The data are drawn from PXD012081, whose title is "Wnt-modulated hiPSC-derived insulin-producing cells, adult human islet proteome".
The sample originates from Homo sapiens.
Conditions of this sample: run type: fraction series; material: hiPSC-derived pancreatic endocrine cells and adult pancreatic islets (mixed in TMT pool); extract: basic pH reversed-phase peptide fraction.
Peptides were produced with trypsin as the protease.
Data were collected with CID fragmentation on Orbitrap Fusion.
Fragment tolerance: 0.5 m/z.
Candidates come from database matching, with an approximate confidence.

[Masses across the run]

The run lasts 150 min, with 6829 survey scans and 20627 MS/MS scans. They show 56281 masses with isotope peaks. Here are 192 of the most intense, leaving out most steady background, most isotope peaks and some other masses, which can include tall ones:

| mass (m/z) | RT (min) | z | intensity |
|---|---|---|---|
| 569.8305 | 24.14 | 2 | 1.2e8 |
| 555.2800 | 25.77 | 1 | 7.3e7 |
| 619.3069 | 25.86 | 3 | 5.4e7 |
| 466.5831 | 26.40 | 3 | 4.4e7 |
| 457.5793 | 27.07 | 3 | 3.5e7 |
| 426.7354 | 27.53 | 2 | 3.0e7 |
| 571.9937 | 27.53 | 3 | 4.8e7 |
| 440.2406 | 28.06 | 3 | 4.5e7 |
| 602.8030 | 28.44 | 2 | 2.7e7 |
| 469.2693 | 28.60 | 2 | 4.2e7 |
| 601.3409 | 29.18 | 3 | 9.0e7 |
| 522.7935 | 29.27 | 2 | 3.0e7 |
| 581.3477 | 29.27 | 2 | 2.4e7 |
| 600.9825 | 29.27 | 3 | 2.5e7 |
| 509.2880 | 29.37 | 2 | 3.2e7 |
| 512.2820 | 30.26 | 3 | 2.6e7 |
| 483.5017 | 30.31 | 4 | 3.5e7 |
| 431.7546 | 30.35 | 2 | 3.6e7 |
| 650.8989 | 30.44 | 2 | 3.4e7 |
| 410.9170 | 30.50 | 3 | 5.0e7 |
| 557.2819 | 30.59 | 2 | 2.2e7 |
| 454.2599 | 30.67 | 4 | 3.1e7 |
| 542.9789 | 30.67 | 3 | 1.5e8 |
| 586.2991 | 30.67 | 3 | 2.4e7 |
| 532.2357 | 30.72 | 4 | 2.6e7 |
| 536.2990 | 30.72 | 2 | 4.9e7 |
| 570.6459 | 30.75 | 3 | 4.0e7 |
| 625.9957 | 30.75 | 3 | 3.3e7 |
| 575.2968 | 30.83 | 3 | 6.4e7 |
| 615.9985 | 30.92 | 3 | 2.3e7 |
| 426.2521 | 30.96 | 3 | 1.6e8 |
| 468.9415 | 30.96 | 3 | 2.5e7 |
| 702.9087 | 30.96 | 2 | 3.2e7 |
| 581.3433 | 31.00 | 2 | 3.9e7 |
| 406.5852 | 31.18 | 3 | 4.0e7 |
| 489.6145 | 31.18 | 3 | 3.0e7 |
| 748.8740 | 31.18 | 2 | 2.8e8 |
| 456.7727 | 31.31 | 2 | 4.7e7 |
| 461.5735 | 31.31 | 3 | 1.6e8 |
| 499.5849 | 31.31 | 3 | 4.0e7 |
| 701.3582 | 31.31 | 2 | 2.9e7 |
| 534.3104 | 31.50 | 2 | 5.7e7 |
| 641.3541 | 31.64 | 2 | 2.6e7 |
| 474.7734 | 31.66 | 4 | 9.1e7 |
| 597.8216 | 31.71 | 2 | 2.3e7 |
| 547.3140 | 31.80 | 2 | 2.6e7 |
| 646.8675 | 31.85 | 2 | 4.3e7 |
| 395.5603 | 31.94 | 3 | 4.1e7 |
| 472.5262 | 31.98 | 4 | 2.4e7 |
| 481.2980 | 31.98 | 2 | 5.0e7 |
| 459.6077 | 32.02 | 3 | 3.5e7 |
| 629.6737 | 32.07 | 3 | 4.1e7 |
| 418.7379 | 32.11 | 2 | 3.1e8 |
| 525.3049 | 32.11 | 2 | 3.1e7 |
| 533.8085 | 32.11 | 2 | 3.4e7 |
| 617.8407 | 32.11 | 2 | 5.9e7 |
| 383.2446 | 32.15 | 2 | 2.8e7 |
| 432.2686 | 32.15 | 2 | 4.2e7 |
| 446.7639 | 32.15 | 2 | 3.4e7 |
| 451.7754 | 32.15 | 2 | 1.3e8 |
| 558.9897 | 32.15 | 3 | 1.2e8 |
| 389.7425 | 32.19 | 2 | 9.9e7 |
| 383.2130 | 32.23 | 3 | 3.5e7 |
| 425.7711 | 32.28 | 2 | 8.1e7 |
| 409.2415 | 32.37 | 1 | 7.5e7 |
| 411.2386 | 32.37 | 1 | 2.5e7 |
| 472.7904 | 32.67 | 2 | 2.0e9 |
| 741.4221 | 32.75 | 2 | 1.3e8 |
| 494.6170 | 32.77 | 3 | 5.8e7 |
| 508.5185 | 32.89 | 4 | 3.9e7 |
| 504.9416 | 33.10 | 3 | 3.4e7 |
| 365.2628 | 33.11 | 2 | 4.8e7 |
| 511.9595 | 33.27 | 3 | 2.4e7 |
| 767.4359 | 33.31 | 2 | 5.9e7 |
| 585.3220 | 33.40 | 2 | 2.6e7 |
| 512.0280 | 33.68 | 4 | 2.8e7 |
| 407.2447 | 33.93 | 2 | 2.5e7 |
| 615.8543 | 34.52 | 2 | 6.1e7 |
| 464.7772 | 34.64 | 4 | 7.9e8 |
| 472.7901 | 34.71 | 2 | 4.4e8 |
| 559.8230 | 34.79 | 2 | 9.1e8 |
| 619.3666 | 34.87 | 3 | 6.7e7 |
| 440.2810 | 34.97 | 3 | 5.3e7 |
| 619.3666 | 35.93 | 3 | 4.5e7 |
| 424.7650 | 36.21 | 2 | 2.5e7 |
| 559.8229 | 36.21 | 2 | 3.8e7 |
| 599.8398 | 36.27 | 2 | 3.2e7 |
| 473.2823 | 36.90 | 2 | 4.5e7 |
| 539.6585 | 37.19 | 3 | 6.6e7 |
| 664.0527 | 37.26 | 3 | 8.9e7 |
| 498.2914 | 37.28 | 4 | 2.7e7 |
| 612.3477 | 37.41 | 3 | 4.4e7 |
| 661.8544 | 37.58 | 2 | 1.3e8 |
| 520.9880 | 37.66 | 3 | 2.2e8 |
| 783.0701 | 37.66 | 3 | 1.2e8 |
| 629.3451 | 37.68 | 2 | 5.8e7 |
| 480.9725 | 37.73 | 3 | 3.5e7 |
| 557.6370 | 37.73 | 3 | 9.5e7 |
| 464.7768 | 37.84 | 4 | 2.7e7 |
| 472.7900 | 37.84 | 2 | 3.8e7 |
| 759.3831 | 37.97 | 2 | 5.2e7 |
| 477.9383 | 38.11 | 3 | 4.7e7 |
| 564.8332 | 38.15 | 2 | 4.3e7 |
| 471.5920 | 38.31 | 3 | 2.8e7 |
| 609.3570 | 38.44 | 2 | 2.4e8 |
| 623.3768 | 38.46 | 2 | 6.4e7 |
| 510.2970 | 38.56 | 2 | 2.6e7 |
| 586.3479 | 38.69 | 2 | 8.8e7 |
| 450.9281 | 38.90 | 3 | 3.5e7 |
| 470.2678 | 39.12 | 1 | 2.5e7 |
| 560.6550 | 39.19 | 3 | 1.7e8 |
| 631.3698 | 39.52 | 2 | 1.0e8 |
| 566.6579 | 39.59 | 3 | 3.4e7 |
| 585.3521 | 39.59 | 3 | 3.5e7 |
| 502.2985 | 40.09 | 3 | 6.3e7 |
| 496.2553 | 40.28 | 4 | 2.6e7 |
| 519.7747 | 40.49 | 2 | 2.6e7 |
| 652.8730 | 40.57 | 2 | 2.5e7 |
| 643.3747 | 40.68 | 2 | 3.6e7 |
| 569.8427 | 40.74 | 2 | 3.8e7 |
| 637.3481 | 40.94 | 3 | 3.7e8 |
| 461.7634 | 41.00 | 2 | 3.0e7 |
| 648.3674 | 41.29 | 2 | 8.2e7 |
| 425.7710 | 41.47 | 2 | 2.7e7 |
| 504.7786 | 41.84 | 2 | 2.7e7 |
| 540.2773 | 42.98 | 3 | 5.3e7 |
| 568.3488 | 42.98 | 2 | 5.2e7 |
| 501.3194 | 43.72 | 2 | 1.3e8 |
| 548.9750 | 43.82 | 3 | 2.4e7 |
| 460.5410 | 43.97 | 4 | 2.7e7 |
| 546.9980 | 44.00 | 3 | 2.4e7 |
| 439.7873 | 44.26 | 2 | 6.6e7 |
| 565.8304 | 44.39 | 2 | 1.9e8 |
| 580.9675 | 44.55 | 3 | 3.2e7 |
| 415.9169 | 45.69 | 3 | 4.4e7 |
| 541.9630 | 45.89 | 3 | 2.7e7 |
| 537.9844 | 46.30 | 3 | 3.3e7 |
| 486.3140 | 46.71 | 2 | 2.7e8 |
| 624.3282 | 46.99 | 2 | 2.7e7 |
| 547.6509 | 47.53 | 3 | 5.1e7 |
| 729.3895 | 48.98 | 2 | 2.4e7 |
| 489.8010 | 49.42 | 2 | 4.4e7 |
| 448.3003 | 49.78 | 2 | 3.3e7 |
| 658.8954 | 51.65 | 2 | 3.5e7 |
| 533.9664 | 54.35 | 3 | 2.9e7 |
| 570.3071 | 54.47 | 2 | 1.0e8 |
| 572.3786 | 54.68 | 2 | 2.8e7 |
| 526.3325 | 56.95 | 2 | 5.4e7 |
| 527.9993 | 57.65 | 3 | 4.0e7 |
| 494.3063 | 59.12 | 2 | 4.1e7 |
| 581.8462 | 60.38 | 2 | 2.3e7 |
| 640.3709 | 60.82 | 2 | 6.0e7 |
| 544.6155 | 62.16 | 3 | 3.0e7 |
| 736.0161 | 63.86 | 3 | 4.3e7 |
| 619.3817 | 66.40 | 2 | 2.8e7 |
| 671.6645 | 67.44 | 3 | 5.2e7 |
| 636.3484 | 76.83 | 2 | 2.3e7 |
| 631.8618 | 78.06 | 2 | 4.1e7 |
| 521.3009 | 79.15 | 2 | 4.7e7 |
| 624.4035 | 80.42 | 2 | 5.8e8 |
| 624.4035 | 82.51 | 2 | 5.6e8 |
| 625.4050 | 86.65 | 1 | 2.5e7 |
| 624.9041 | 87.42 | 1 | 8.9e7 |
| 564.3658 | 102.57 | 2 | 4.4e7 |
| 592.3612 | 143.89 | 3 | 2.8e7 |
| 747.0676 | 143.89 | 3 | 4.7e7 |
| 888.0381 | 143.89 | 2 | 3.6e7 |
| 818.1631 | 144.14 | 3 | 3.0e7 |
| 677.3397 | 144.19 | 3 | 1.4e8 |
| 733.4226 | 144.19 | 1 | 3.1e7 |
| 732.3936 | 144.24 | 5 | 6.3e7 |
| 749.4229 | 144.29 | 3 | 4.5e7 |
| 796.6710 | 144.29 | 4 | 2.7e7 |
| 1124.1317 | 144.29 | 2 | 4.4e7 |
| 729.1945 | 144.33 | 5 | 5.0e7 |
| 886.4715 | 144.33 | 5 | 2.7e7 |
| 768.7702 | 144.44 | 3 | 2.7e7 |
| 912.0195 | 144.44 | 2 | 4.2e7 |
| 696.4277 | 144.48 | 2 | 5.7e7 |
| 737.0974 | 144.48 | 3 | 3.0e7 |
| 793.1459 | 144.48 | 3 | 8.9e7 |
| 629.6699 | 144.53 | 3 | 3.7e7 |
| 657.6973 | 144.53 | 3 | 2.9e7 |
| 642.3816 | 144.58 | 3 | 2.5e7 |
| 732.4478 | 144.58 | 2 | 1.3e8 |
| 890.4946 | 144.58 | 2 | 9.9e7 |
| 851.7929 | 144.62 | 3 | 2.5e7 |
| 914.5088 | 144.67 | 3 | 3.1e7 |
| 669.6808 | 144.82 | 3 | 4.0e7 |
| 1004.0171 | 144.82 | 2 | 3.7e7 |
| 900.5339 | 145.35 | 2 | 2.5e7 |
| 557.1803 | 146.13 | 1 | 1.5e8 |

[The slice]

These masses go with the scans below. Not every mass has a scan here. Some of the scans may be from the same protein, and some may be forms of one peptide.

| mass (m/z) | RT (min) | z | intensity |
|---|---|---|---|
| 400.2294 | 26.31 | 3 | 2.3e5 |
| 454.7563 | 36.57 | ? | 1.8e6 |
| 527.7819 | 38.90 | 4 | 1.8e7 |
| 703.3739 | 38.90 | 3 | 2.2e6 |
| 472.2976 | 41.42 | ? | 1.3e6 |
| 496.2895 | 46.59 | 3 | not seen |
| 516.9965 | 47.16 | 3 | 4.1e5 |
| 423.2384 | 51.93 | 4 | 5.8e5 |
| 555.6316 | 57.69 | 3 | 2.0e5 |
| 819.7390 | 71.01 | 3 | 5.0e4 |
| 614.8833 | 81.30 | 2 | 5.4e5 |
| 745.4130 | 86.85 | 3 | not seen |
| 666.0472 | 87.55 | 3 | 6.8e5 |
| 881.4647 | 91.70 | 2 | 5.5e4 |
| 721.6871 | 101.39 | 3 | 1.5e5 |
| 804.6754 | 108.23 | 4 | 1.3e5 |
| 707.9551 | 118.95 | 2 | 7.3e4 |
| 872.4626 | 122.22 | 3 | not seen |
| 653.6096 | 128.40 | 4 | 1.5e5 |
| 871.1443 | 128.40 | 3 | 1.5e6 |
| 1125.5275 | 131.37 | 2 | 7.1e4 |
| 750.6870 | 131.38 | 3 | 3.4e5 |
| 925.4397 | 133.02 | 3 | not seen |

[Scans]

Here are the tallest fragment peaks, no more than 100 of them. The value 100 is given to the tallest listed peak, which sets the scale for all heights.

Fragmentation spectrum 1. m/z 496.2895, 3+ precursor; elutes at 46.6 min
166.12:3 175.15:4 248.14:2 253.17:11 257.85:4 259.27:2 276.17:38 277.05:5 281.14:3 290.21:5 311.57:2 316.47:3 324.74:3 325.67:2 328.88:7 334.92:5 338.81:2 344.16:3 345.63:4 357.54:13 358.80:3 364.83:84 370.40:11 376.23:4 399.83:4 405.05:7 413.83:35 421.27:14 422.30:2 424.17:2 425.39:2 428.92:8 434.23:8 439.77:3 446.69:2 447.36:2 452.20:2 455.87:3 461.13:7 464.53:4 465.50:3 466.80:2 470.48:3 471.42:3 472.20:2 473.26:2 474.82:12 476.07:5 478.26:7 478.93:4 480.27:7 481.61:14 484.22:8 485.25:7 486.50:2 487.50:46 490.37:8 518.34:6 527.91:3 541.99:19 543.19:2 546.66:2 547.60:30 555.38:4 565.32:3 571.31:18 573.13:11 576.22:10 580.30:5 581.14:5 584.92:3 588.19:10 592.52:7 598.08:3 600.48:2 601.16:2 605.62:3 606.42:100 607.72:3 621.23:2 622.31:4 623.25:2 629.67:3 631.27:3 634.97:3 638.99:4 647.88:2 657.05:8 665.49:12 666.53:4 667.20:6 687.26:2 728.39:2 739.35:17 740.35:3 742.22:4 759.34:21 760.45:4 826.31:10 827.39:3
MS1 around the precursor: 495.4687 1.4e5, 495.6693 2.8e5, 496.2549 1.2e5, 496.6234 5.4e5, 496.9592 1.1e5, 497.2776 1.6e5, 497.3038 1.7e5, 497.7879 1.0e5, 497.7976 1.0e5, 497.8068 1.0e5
Likeliest peptide: (tmt)-QRVDQILETR
Probability: 0.99
From: Integrin alpha-7 (ITGA7, Q13683)
Annotation: 606.42 b8++; 364.83 b4++; 487.50 y8++; 276.17 y2+; 759.34 y6+; 541.99 b7++; 490.37 p-H2O+++; 518.34 y4+; 175.15 y1+; 760.45 y6+ iso1; 728.39 b4+

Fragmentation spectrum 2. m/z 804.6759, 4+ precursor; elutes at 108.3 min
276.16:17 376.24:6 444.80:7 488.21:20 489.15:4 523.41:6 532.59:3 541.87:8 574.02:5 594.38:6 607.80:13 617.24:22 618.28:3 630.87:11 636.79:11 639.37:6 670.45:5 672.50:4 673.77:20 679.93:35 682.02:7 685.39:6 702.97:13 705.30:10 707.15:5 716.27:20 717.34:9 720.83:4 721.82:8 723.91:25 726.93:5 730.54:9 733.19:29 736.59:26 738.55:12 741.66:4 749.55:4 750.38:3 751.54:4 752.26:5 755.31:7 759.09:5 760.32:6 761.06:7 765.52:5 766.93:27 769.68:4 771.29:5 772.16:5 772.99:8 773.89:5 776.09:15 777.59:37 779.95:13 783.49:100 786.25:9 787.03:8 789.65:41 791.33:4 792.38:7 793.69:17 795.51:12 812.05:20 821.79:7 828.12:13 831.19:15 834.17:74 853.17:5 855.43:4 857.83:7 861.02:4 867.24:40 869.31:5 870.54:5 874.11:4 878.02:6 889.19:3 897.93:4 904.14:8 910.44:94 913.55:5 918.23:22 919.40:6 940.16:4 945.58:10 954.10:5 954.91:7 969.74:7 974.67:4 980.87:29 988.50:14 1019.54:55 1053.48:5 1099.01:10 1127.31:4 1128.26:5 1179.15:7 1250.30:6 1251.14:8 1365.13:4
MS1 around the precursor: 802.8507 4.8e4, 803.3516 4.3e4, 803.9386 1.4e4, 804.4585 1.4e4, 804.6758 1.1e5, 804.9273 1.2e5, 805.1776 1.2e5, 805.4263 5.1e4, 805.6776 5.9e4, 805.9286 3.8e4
Likeliest peptide: (tmt)-K(tmt)LGPGRPLPTFPTSEC(cam)TSDVEPDTR
Probability: 0.99
From: ATP-dependent RNA helicase DDX54 (DDX54, Q8TDD1)
Annotation: 910.44 b21+++; 834.17 b19+++; 1019.54 y9+ or b15++; 867.24 b20+++; 679.93 b15+++; 733.19 b16+++; 980.87 b23+++; 766.93 b17+++; 918.23 y8+; 617.24 y5+; 716.27 y6+; 812.05 b11++; 488.21 y4+; 276.16 y2+; 607.80 b13+++; 738.55 b10++; 636.79 b14+++; 1099.01 b16++; 945.58 b14-H2O++; 717.34 y6+ iso1; 639.37 b8++; 919.40 y8+ iso1; 489.15 y4+ iso1; 672.50 a2+; 618.28 y5+ iso1

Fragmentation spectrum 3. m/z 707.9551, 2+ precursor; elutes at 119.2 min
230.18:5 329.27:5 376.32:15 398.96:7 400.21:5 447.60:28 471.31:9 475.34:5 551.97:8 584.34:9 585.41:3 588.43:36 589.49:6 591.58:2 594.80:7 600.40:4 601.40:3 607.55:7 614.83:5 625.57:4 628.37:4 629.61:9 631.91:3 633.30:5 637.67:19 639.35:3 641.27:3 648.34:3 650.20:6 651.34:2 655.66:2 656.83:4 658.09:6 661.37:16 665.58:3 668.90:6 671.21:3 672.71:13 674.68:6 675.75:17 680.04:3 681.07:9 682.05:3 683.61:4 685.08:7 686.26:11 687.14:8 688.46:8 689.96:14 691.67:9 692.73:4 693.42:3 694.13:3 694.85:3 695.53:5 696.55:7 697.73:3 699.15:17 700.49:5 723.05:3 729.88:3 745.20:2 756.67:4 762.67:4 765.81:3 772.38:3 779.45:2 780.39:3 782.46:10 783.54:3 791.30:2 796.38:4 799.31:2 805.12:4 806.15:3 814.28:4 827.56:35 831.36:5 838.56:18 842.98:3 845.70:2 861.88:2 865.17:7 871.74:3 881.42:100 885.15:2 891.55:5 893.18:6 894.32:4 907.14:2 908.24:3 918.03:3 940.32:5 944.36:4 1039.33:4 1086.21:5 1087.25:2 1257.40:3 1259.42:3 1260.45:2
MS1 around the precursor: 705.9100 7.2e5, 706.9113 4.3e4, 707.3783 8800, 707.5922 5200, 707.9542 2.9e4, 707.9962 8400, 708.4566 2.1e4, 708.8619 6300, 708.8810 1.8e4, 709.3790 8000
Likeliest peptide: (tmt)-VAALQN(deam)LVK(tmt)
Probability: 0.98
From: Importin subunit beta-1 (KPNB1, Q14974)
Annotation: 588.43 y3+; 827.56 b6+; 699.15 p-H2O++; 376.32 y1+; 471.31 b3+; 584.34 b4+; 589.49 y3+ iso1; 695.53 b5-NH3+; 400.21 b2+; 329.27 b1+; 475.34 y2+; 585.41 b4+ iso1

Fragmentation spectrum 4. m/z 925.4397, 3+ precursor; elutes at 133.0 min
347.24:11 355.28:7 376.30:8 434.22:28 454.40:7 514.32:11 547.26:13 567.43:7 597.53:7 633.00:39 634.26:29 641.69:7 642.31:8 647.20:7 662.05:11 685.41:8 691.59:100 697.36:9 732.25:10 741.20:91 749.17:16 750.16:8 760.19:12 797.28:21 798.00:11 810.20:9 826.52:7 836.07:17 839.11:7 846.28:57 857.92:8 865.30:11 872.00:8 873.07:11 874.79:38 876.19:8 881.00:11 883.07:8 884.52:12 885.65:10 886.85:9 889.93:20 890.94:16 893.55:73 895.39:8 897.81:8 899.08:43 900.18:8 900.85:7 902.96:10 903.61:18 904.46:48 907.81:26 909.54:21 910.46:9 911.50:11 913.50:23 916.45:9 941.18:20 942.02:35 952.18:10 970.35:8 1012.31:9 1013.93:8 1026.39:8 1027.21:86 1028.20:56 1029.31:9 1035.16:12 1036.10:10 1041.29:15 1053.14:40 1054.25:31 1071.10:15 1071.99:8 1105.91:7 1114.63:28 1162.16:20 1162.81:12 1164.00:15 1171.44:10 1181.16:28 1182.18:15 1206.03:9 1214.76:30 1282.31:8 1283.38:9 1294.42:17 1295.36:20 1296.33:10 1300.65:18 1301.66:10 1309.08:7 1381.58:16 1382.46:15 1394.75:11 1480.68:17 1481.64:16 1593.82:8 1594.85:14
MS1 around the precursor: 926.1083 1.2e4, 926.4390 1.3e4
Likeliest peptide: (tmt)-VM(ox)EM(ox)FQPSAVVLQC(cam)GSDSLSGDR
Probability: 0.99
From: Histone deacetylase 1 (HDAC1, Q13547)
Annotation: 741.20 b11++; 1027.21 b6+; 1028.20 b6+ iso1; 899.08 b5+; 1053.14 y10+; 874.79 y17++; 1054.25 y10+ iso1; 634.26 y6+; 1114.63 b18++; 1181.16 y11+; 797.28 b12++; 941.18 b14++; 1300.65 b22++; 1480.68 b11+; 836.07 y8+; 1294.42 y12+; 1381.58 b10+; 1481.64 b11+ iso1; 749.17 y7+; 1182.18 y11+ iso1; 1071.10 b17++; 1382.46 b10+ iso1; 1035.16 y10-H2O+; 697.36 y13++; 900.18 b5+ iso1; 1282.31 b9+; 750.16 y7+ iso1; 876.19 y9-NH3+; 641.69 b9++

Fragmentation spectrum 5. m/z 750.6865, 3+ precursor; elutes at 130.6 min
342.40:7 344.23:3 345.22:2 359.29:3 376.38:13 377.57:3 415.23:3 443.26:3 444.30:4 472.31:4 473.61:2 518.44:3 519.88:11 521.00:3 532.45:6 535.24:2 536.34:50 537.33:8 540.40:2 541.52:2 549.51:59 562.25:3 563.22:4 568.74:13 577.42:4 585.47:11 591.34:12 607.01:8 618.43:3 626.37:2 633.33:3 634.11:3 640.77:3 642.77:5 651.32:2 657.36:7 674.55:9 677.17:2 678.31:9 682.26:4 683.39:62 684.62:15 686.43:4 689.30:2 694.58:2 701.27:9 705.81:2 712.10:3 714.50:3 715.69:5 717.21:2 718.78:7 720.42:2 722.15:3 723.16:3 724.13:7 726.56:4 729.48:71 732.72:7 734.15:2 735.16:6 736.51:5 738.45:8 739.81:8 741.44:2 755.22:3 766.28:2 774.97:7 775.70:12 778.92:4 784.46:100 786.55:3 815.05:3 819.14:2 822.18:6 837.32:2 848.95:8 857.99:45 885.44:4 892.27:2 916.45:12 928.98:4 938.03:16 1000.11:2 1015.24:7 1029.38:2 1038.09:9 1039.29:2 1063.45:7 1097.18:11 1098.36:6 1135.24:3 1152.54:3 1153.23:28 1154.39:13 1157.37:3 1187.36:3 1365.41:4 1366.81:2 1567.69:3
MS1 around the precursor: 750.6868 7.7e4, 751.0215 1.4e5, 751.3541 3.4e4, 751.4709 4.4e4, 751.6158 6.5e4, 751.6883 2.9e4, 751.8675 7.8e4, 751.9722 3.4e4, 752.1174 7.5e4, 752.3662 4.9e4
Likeliest peptide: (tmt)-DVFSGSDTDPDMAFC(cam)K(tmt)
Probability: 0.99
From: Multifunctional procollagen lysine hydroxylase and glycosyltransferase LH3 (PLOD3, O60568)
Annotation: 784.46 b13++; 683.39 y3+; 549.51 y7++; 536.34 y2+; 857.99 b14++; 938.03 b15++; 376.38 y1+; 568.74 b9-H2O++ or b9-NH3++; 591.34 b3+; 519.88 b8++; 674.55 b11-H2O++; 678.31 b4+; 739.81 b12-H2O++; 537.33 y2+ iso1; 607.01 y8++; 657.36 y9++; 444.30 b2+; 885.44 y5+; 1567.69 b13+; 377.57 y1+ iso1

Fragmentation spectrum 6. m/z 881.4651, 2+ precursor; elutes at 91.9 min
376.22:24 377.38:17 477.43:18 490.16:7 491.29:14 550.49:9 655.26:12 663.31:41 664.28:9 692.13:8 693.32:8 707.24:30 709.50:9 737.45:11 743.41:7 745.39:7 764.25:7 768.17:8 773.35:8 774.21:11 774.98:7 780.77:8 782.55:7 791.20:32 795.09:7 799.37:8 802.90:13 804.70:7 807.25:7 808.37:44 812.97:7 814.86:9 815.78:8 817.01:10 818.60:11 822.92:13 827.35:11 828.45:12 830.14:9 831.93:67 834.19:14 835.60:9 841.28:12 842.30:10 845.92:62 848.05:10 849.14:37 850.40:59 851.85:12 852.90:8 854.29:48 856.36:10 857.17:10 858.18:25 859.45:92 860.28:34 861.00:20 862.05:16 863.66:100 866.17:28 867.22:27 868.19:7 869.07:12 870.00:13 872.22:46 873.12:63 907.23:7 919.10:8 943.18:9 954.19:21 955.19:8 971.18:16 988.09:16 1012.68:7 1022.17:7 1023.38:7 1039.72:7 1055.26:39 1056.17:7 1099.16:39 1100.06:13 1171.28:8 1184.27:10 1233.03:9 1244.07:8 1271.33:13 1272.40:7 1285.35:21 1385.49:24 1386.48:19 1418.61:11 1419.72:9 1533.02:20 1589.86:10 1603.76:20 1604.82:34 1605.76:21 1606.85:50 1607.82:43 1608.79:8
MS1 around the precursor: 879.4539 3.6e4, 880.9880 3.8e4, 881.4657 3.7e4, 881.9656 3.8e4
Likeliest peptide: (tmt)-FNSETYQWTK(tmt)
Probability: 0.99
From: Ectoderm-neural cortex protein 1 (ENC1, O14682)
Annotation: 873.12 p-NH3++; 872.22 p-H2O++; 808.37 b5+; 663.31 y3+; 1055.26 y6+; 1099.16 b7+; 791.20 y4+; 707.24 b4+; 1385.49 y9+; 376.22 y1+; 954.19 y5+ or b6-NH3+; 1285.35 b8+; 971.18 b6+; 491.29 b2+; 1271.33 y8+; 1100.06 b7+ iso1; 774.21 y4-NH3+; 1184.27 y7+; 664.28 y3+ iso1; 773.35 y4-H2O+; 1056.17 y6+ iso1; 1272.40 y8+ iso1

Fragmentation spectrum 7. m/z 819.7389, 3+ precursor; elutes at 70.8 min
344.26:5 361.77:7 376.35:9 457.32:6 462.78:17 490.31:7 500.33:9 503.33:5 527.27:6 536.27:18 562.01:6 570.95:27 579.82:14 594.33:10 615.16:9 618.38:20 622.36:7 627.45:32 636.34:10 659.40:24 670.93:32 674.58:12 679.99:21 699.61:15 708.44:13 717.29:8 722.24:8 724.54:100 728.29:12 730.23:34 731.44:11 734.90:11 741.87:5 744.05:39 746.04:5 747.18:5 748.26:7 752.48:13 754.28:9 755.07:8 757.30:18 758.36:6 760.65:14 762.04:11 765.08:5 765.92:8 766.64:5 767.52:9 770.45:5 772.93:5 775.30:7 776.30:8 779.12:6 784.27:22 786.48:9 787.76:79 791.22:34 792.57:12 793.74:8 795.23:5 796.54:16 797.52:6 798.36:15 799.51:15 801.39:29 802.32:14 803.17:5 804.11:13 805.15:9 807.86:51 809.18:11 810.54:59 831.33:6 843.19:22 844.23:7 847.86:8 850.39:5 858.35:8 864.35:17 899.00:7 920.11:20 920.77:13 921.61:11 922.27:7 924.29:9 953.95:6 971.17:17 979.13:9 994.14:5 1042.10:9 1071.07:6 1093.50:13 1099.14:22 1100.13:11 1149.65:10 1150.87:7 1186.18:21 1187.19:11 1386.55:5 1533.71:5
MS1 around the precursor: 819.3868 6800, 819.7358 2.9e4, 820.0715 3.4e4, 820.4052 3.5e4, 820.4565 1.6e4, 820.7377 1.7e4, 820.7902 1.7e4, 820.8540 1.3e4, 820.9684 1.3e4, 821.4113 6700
Likeliest peptide: (tmt)-NLHQSN(deam)FSLSGAQIDDNNPR
Probability: 0.90
Alternatives: (tmt)-NLHQ(deam)SNFSLSGAQIDDNNPR (confidence 0.05)
From: Dihydropyrimidinase-related protein 1 (CRMP1, Q14194)
Annotation for the first candidate: 807.86 b13++; 744.05 b12++; 730.23 y6+; 791.22 b5-H2O+; 670.93 b10-H2O++; 1099.14 y10+; 843.19 y7+; 679.99 b10++; 1186.18 y11+; 536.27 b7++; 971.17 y8+; 462.78 b6++; 864.35 b14++; 579.82 b8++; 708.44 b11++; 1093.50 b18++; 809.18 b5+; 1100.13 y10+ iso1; 1187.19 y11+ iso1; 636.34 b9++; 1042.10 y9+; 979.13 b16++; 767.52 y14++; 615.16 y5+; 924.29 b6+; 722.24 b4+; 844.23 y7+ iso1; 1386.55 y13+

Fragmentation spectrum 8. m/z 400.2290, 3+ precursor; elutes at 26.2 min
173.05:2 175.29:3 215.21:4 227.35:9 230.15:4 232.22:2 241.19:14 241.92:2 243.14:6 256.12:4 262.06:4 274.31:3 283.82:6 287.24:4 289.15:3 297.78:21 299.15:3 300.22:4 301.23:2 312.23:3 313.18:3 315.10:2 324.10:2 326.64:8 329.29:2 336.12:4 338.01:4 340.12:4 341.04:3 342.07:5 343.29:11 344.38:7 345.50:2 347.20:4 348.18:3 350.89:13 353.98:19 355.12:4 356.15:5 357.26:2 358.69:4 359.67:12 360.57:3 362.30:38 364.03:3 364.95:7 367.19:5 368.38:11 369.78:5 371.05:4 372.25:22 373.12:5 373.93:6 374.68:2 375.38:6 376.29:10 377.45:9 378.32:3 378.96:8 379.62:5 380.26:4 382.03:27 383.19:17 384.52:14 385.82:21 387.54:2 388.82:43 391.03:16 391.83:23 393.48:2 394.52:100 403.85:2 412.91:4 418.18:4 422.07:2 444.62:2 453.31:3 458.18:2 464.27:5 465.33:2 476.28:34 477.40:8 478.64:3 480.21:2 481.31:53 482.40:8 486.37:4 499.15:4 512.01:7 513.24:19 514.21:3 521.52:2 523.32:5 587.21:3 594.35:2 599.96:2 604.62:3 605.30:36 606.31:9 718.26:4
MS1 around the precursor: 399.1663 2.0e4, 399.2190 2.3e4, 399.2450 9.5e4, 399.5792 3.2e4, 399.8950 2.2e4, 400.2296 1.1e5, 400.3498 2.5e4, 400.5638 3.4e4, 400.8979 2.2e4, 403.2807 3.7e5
Likeliest peptide: (tmt)-NHLETLSR
Probability: 0.99
From: M-phase phosphoprotein 8 (MPHOSPH8, Q99549)
Annotation: 394.52 p-H2O+++; 481.31 b2+; 362.30 b4++; 605.30 y5+; 476.28 y4+; 297.78 b3++; 513.24 b7++; 241.19 b2++; 350.89 y6-H2O++; 359.67 y6++; 606.31 y5+ iso1; 482.40 b2+ iso1; 477.40 y4+ iso1; 262.06 y2+; 594.35 b3+

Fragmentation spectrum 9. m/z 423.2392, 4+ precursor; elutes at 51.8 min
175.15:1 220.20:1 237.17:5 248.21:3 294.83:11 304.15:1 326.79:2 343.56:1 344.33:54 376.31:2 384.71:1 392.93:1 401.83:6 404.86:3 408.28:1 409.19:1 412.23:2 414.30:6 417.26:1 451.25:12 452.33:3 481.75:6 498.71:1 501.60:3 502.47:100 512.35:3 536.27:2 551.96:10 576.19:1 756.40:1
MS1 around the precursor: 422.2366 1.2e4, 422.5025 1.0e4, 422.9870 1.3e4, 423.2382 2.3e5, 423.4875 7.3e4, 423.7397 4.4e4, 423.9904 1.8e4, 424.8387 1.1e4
Likeliest peptide: (tmt)-SRDVVDEVSVSLR
Probability: 0.80
Alternatives: another sequence or form (confidence 0.20)
From: Rho-related BTB domain-containing protein 1 (RHOBTB1, O94844), if the peptide is right
Annotation: 502.47 y9++; 344.33 b4++; 451.25 b6++; 294.83 b3++; 551.96 y10++; 237.17 b2++

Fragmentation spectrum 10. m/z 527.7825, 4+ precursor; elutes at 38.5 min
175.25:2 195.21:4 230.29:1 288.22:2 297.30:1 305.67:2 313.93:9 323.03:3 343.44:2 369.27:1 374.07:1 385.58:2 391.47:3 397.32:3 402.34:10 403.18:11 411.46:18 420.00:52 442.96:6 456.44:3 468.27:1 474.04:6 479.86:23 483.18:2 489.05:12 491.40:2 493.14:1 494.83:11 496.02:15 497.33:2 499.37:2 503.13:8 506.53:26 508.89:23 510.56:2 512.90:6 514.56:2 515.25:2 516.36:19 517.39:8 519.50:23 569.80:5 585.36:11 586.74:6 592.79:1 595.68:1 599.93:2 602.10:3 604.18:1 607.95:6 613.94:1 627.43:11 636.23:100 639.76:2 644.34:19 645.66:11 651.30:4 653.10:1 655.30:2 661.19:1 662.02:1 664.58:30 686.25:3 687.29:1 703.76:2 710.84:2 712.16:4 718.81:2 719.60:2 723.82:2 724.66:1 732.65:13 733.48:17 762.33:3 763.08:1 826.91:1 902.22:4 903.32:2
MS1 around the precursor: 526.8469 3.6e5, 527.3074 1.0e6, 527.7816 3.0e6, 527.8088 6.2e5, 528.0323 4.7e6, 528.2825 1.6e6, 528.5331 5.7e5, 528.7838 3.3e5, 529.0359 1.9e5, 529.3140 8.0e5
Likeliest peptide: (tmt)-LLETTDRPDGHQNNLR
Probability: 0.99
From: Importin subunit beta-1 (KPNB1, Q14974)
Annotation: 636.23 b9++; 420.00 y7++; 664.58 b10++; 508.89 y13+++; 516.36 y4+; 644.34 y5+; 489.05 b11+++; 585.36 b3+; 645.66 b15+++; 403.18 y10+++; 402.34 y3+; 517.39 y4+ iso1; 712.16 y12++; 456.44 b2+; 391.47 y6++; 762.33 y13++; 288.22 y2+; 499.37 y4-NH3+; 343.44 b1+; 175.25 y1+

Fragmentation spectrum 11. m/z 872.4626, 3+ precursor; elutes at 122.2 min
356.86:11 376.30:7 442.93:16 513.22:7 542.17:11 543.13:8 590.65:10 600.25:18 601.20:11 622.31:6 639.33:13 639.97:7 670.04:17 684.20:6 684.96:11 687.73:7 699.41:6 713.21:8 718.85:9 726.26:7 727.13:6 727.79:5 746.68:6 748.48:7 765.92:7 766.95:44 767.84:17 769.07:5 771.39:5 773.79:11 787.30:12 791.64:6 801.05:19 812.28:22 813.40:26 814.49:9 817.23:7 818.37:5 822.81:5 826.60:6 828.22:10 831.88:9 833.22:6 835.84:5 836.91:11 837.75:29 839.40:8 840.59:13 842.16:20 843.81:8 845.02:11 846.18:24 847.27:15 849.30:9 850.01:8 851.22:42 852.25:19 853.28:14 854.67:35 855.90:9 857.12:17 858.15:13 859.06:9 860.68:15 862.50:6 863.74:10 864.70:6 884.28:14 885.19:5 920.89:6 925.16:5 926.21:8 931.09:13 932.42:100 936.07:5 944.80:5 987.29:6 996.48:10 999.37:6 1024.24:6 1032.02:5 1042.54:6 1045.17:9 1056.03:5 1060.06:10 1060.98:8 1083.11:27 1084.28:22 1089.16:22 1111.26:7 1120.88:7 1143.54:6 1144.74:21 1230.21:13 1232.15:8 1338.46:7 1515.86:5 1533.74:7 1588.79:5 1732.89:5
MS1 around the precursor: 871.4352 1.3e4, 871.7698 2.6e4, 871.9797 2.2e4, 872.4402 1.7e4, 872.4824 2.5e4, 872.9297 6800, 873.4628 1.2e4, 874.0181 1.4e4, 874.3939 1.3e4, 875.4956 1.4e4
Likeliest peptide: (tmt)-GGRPN(deam)EIEPPPPEMPPWQK(tmt)
Probability: 0.75
Alternatives: (tmt)-GGR(cit)PNEIEPPPPEMPPWQK(tmt) (confidence 0.05); another sequence or form (confidence 0.20)
From: Protein FAM98B (FAM98B, Q52LJ0) (or a close relative)
Annotation for the first candidate: 766.95 y11++; 801.05 b13++; 670.04 y9++; 442.93 y5++; 884.28 y5+; 639.33 b10++; 787.30 y4+; 542.17 b8++; 356.86 b5++; 590.65 b9++; 718.85 y10++; 831.88 y12++; 687.73 b11++; 1338.46 y9+; 885.19 y5+ iso1

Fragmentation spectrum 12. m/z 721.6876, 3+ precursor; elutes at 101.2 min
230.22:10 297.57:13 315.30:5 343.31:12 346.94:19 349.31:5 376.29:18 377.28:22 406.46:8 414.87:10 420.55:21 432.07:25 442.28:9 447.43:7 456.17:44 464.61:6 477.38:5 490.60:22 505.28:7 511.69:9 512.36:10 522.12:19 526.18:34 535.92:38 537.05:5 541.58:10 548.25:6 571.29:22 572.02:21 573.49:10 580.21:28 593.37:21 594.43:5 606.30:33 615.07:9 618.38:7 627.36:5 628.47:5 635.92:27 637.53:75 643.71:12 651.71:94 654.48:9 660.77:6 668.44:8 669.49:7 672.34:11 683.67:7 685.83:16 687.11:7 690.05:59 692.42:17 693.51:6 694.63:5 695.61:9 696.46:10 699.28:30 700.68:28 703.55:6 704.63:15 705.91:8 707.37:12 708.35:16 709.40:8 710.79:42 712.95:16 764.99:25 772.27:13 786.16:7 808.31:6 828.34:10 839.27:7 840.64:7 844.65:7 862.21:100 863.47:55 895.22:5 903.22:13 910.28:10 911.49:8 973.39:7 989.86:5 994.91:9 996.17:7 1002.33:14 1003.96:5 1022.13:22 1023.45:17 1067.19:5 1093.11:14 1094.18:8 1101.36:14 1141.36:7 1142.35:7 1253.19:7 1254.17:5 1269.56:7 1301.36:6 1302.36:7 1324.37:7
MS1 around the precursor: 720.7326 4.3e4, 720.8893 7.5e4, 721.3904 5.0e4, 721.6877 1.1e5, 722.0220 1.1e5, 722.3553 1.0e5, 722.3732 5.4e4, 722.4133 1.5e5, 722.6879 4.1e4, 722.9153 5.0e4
Likeliest peptide: (tmt)-LLHVFAC(cam)AC(cam)PGC(cam)STGGAR
Probability: 0.99
From: Programmed cell death protein 2-like (PDCD2L, Q9BRP1)
Annotation: 862.21 y9+; 651.71 b9++; 456.17 b2+; 535.92 b7++; 764.99 y8+; 432.07 y9++; 1022.13 y10+; 571.29 b8++; 593.37 b3+; 346.94 b4++; 692.42 b4+; 708.35 y7+; 1093.11 y11+; 910.28 b6+; 994.91 b17++; 511.69 y10++; 709.40 y7+ iso1; 1094.18 y11+ iso1; 839.27 b5+; 1141.36 b8+; 1253.19 y12+; 1324.37 y13+; 548.25 y6+; 808.31 b12++; 693.51 b4+ iso1; 1301.36 b9+; 627.36 y12++; 594.43 b3+ iso1; 1254.17 y12+ iso1

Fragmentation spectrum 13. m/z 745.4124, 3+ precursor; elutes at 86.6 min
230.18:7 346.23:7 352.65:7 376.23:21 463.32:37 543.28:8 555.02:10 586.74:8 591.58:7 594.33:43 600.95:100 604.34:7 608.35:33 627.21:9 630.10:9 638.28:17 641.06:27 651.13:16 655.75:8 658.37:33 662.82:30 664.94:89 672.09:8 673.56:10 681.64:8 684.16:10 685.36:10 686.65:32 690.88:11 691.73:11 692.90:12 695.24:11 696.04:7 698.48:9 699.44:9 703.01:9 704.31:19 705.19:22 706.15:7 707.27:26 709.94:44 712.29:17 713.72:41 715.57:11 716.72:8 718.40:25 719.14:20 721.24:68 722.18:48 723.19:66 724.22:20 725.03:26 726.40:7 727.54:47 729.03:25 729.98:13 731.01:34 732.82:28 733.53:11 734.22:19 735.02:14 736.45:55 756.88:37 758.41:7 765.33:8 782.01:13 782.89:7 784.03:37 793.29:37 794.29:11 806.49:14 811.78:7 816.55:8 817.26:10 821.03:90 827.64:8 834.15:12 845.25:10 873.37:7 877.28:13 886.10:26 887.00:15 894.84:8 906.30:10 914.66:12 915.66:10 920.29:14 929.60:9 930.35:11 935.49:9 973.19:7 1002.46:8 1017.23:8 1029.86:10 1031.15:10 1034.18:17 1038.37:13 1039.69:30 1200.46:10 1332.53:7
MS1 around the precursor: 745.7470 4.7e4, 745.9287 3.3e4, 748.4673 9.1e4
Likeliest peptide: (tmt)-ERGTVLAEDQLAQMSK(tmt)
Probability: 0.99
From: Vacuolar-sorting protein SNF8 (SNF8, Q96H20)
Annotation: 600.95 b9++; 821.03 b13++; 664.94 b10++; 721.24 b11++; 594.33 y3+; 463.32 y2+; 756.88 b12++; 793.29 y5+; 376.23 y1+; 704.31 y4-H2O+; 794.29 y5+ iso1; 1200.46 b9+; 906.30 y6+; 543.28 b8++; 1332.53 y10-NH3+; 811.78 b13-H2O++

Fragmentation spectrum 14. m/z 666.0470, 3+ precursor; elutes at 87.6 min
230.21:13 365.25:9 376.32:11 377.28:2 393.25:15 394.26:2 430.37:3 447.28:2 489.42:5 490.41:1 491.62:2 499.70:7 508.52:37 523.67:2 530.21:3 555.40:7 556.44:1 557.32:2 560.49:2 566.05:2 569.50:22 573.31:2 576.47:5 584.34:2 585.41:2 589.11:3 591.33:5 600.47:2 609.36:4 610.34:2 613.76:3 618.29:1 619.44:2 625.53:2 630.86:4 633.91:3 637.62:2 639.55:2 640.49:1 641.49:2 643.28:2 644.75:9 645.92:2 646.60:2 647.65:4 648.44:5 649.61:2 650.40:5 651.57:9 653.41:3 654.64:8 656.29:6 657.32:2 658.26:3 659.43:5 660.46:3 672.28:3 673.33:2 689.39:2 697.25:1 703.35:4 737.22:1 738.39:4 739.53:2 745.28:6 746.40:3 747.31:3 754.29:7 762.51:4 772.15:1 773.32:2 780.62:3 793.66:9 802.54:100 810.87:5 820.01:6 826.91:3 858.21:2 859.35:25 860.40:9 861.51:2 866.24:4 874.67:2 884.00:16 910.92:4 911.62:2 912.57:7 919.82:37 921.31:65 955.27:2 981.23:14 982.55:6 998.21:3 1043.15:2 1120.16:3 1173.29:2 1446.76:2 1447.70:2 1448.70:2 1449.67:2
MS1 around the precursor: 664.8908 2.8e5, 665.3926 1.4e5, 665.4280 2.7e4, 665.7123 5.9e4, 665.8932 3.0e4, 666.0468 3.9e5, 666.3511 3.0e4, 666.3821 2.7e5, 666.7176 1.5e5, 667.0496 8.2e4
Likeliest peptide: (tmt)-YPTFQDRPVSSLK(tmt)
Probability: 0.99
From: SH3 domain-binding protein 4 (SH3BP4, Q9P0V3)
Annotation: 802.54 y12++; 508.52 y7++; 859.35 y6+; 569.50 b7++; 393.25 b1+; 981.23 b6+; 376.32 y1+; 365.25 a1+; 860.40 y6+ iso1; 793.66 y12-H2O++; 489.42 y2+; 576.47 y3+; 810.87 b12++; 591.33 b3+; 738.39 b4+; 703.35 y10++; 866.24 b5+; 762.51 y5+; 430.37 y6++; 377.28 y1+ iso1; 566.05 y8++; 394.26 b1+ iso1; 739.53 b4+ iso1; 490.41 y2+ iso1

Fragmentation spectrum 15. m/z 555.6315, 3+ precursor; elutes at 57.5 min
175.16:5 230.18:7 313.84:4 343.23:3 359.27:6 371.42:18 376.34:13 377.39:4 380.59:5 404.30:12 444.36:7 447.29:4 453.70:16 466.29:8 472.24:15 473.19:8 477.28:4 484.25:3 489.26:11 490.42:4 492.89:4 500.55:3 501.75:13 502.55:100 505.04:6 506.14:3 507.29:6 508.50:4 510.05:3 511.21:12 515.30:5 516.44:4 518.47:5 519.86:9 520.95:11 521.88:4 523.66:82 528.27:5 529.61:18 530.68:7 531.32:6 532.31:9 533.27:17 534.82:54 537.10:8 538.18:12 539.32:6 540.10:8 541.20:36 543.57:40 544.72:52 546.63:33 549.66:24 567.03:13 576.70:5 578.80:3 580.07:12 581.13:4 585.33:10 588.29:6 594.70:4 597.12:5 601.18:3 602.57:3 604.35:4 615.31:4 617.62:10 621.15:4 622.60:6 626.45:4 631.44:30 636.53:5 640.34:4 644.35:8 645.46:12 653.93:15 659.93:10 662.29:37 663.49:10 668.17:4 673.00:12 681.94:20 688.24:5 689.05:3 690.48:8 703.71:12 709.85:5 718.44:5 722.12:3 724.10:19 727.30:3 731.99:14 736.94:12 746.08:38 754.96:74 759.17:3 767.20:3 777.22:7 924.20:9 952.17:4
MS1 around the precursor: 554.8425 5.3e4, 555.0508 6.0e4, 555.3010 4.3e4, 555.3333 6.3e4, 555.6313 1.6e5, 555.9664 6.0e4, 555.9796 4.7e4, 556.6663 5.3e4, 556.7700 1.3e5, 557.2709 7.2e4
Likeliest peptide: (tmt)-ELIRFDEETQR
Probability: 0.99
From: LIM domain kinase 1 (LIMK1, P53667)
Annotation: 502.55 b6++; 746.08 b10++; 662.29 y5+; 541.20 y8++; 631.44 b8++; 549.66 p-H2O+++; 681.94 b9++; 371.42 b4++; 533.27 y4+; 653.93 y10++; 472.24 b2+; 567.03 b7++; 404.30 y3+; 673.00 b9-H2O++; 736.94 b10-H2O++; 585.33 b3+; 663.49 y5+ iso1; 777.22 y6+; 359.27 b1+; 175.16 y1+; 515.30 y4-H2O+

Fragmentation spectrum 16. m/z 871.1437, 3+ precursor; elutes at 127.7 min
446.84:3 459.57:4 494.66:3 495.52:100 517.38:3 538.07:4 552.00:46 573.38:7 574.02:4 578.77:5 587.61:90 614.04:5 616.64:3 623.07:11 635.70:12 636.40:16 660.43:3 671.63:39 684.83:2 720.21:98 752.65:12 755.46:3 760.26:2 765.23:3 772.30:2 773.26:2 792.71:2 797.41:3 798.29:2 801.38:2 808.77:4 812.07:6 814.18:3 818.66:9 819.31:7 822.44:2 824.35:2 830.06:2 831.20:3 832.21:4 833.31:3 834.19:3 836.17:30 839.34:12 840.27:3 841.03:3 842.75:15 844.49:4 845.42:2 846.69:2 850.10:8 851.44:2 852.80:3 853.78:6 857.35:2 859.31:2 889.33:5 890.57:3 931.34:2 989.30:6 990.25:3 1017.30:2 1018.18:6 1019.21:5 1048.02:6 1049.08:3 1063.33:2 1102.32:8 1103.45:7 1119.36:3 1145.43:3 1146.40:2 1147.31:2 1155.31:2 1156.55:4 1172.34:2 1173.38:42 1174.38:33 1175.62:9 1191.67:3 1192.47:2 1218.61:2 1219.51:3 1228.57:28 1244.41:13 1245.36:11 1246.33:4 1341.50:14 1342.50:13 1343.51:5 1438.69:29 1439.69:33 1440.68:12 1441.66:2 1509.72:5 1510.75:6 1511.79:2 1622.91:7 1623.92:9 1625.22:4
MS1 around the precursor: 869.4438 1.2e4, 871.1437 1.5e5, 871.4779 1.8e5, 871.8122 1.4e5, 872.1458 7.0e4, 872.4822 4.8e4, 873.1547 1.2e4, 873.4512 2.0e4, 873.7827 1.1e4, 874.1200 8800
Likeliest peptide: (tmt)-ASEK(tmt)DIAPPPEEC(cam)LQLLSR
Probability: 0.99
From: Nuclear pore complex protein Nup88 (NUP88, Q99567)
Annotation: 495.52 b5++; 720.21 y12++; 587.61 b7++; 552.00 b6++; 1173.38 b7+; 671.63 y11++; 1174.38 b7+ iso1; 1438.69 y12+; 1341.50 y11+; 1244.41 y10+; 1342.50 y11+ iso1; 635.70 b8++; 623.07 y10++; 1245.36 y10+ iso1; 1102.32 b6+; 1103.45 b6+ iso1; 1510.75 y13+ iso1; 1048.02 y16++; 1509.72 y13+; 889.33 y7+; 755.46 y13++; 797.41 b11++; 857.35 b4-NH3+

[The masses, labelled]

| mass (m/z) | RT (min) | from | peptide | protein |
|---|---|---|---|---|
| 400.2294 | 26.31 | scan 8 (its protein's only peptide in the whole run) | (tmt)-NHLETLSR | MPHOSPH8 (rests on one peptide) |
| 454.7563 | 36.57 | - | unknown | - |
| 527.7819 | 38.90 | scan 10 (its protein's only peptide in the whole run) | (tmt)-LLETTDRPDGHQNNLR | KPNB1 (rests on one peptide) |
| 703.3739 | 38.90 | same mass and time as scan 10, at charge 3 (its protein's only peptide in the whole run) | (tmt)-LLETTDRPDGHQNNLR | KPNB1 (rests on one peptide) |
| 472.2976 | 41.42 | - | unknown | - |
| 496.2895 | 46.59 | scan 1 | (tmt)-QRVDQILETR | ITGA7 |
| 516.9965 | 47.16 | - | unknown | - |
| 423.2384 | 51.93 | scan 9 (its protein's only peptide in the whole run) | (tmt)-SRDVVDEVSVSLR (uncertain) | RHOBTB1, if the peptide is right (rests on one peptide) |
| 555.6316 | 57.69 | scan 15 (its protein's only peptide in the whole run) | (tmt)-ELIRFDEETQR | LIMK1 (rests on one peptide) |
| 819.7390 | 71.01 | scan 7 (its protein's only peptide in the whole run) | (tmt)-NLHQSN(deam)FSLSGAQIDDNNPR (site uncertain) | CRMP1 (rests on one peptide) |
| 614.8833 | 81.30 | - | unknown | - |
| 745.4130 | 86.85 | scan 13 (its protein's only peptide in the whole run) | (tmt)-ERGTVLAEDQLAQMSK(tmt) | SNF8 (rests on one peptide) |
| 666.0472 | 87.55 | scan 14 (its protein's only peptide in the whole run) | (tmt)-YPTFQDRPVSSLK(tmt) | SH3BP4 (rests on one peptide) |
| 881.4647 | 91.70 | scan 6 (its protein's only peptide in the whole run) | (tmt)-FNSETYQWTK(tmt) | ENC1 (rests on one peptide) |
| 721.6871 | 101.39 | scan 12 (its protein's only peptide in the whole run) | (tmt)-LLHVFAC(cam)AC(cam)PGC(cam)STGGAR | PDCD2L (rests on one peptide) |
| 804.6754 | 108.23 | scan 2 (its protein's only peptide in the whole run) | (tmt)-K(tmt)LGPGRPLPTFPTSEC(cam)TSDVEPDTR | DDX54 (rests on one peptide) |
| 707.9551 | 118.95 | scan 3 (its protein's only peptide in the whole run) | (tmt)-VAALQN(deam)LVK(tmt) | KPNB1 (rests on one peptide) |
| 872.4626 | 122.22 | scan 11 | (tmt)-GGRPN(deam)EIEPPPPEMPPWQK(tmt) (site uncertain) | FAM98B (or a close relative) |
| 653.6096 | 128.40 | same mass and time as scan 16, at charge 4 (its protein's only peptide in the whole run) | (tmt)-ASEK(tmt)DIAPPPEEC(cam)LQLLSR | NUP88 (rests on one peptide) |
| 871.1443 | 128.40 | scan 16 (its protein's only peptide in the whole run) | (tmt)-ASEK(tmt)DIAPPPEEC(cam)LQLLSR | NUP88 (rests on one peptide) |
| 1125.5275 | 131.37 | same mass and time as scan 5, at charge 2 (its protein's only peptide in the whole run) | (tmt)-DVFSGSDTDPDMAFC(cam)K(tmt) | PLOD3 (rests on one peptide) |
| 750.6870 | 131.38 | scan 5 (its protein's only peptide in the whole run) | (tmt)-DVFSGSDTDPDMAFC(cam)K(tmt) | PLOD3 (rests on one peptide) |
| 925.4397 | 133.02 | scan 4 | (tmt)-VM(ox)EM(ox)FQPSAVVLQC(cam)GSDSLSGDR | HDAC1 |

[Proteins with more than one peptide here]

- Scans 3 and 10: 2 peptides of Importin subunit beta-1 (KPNB1, Q14974). These scans cover residues 235-243 and 510-525 of its 876 residues.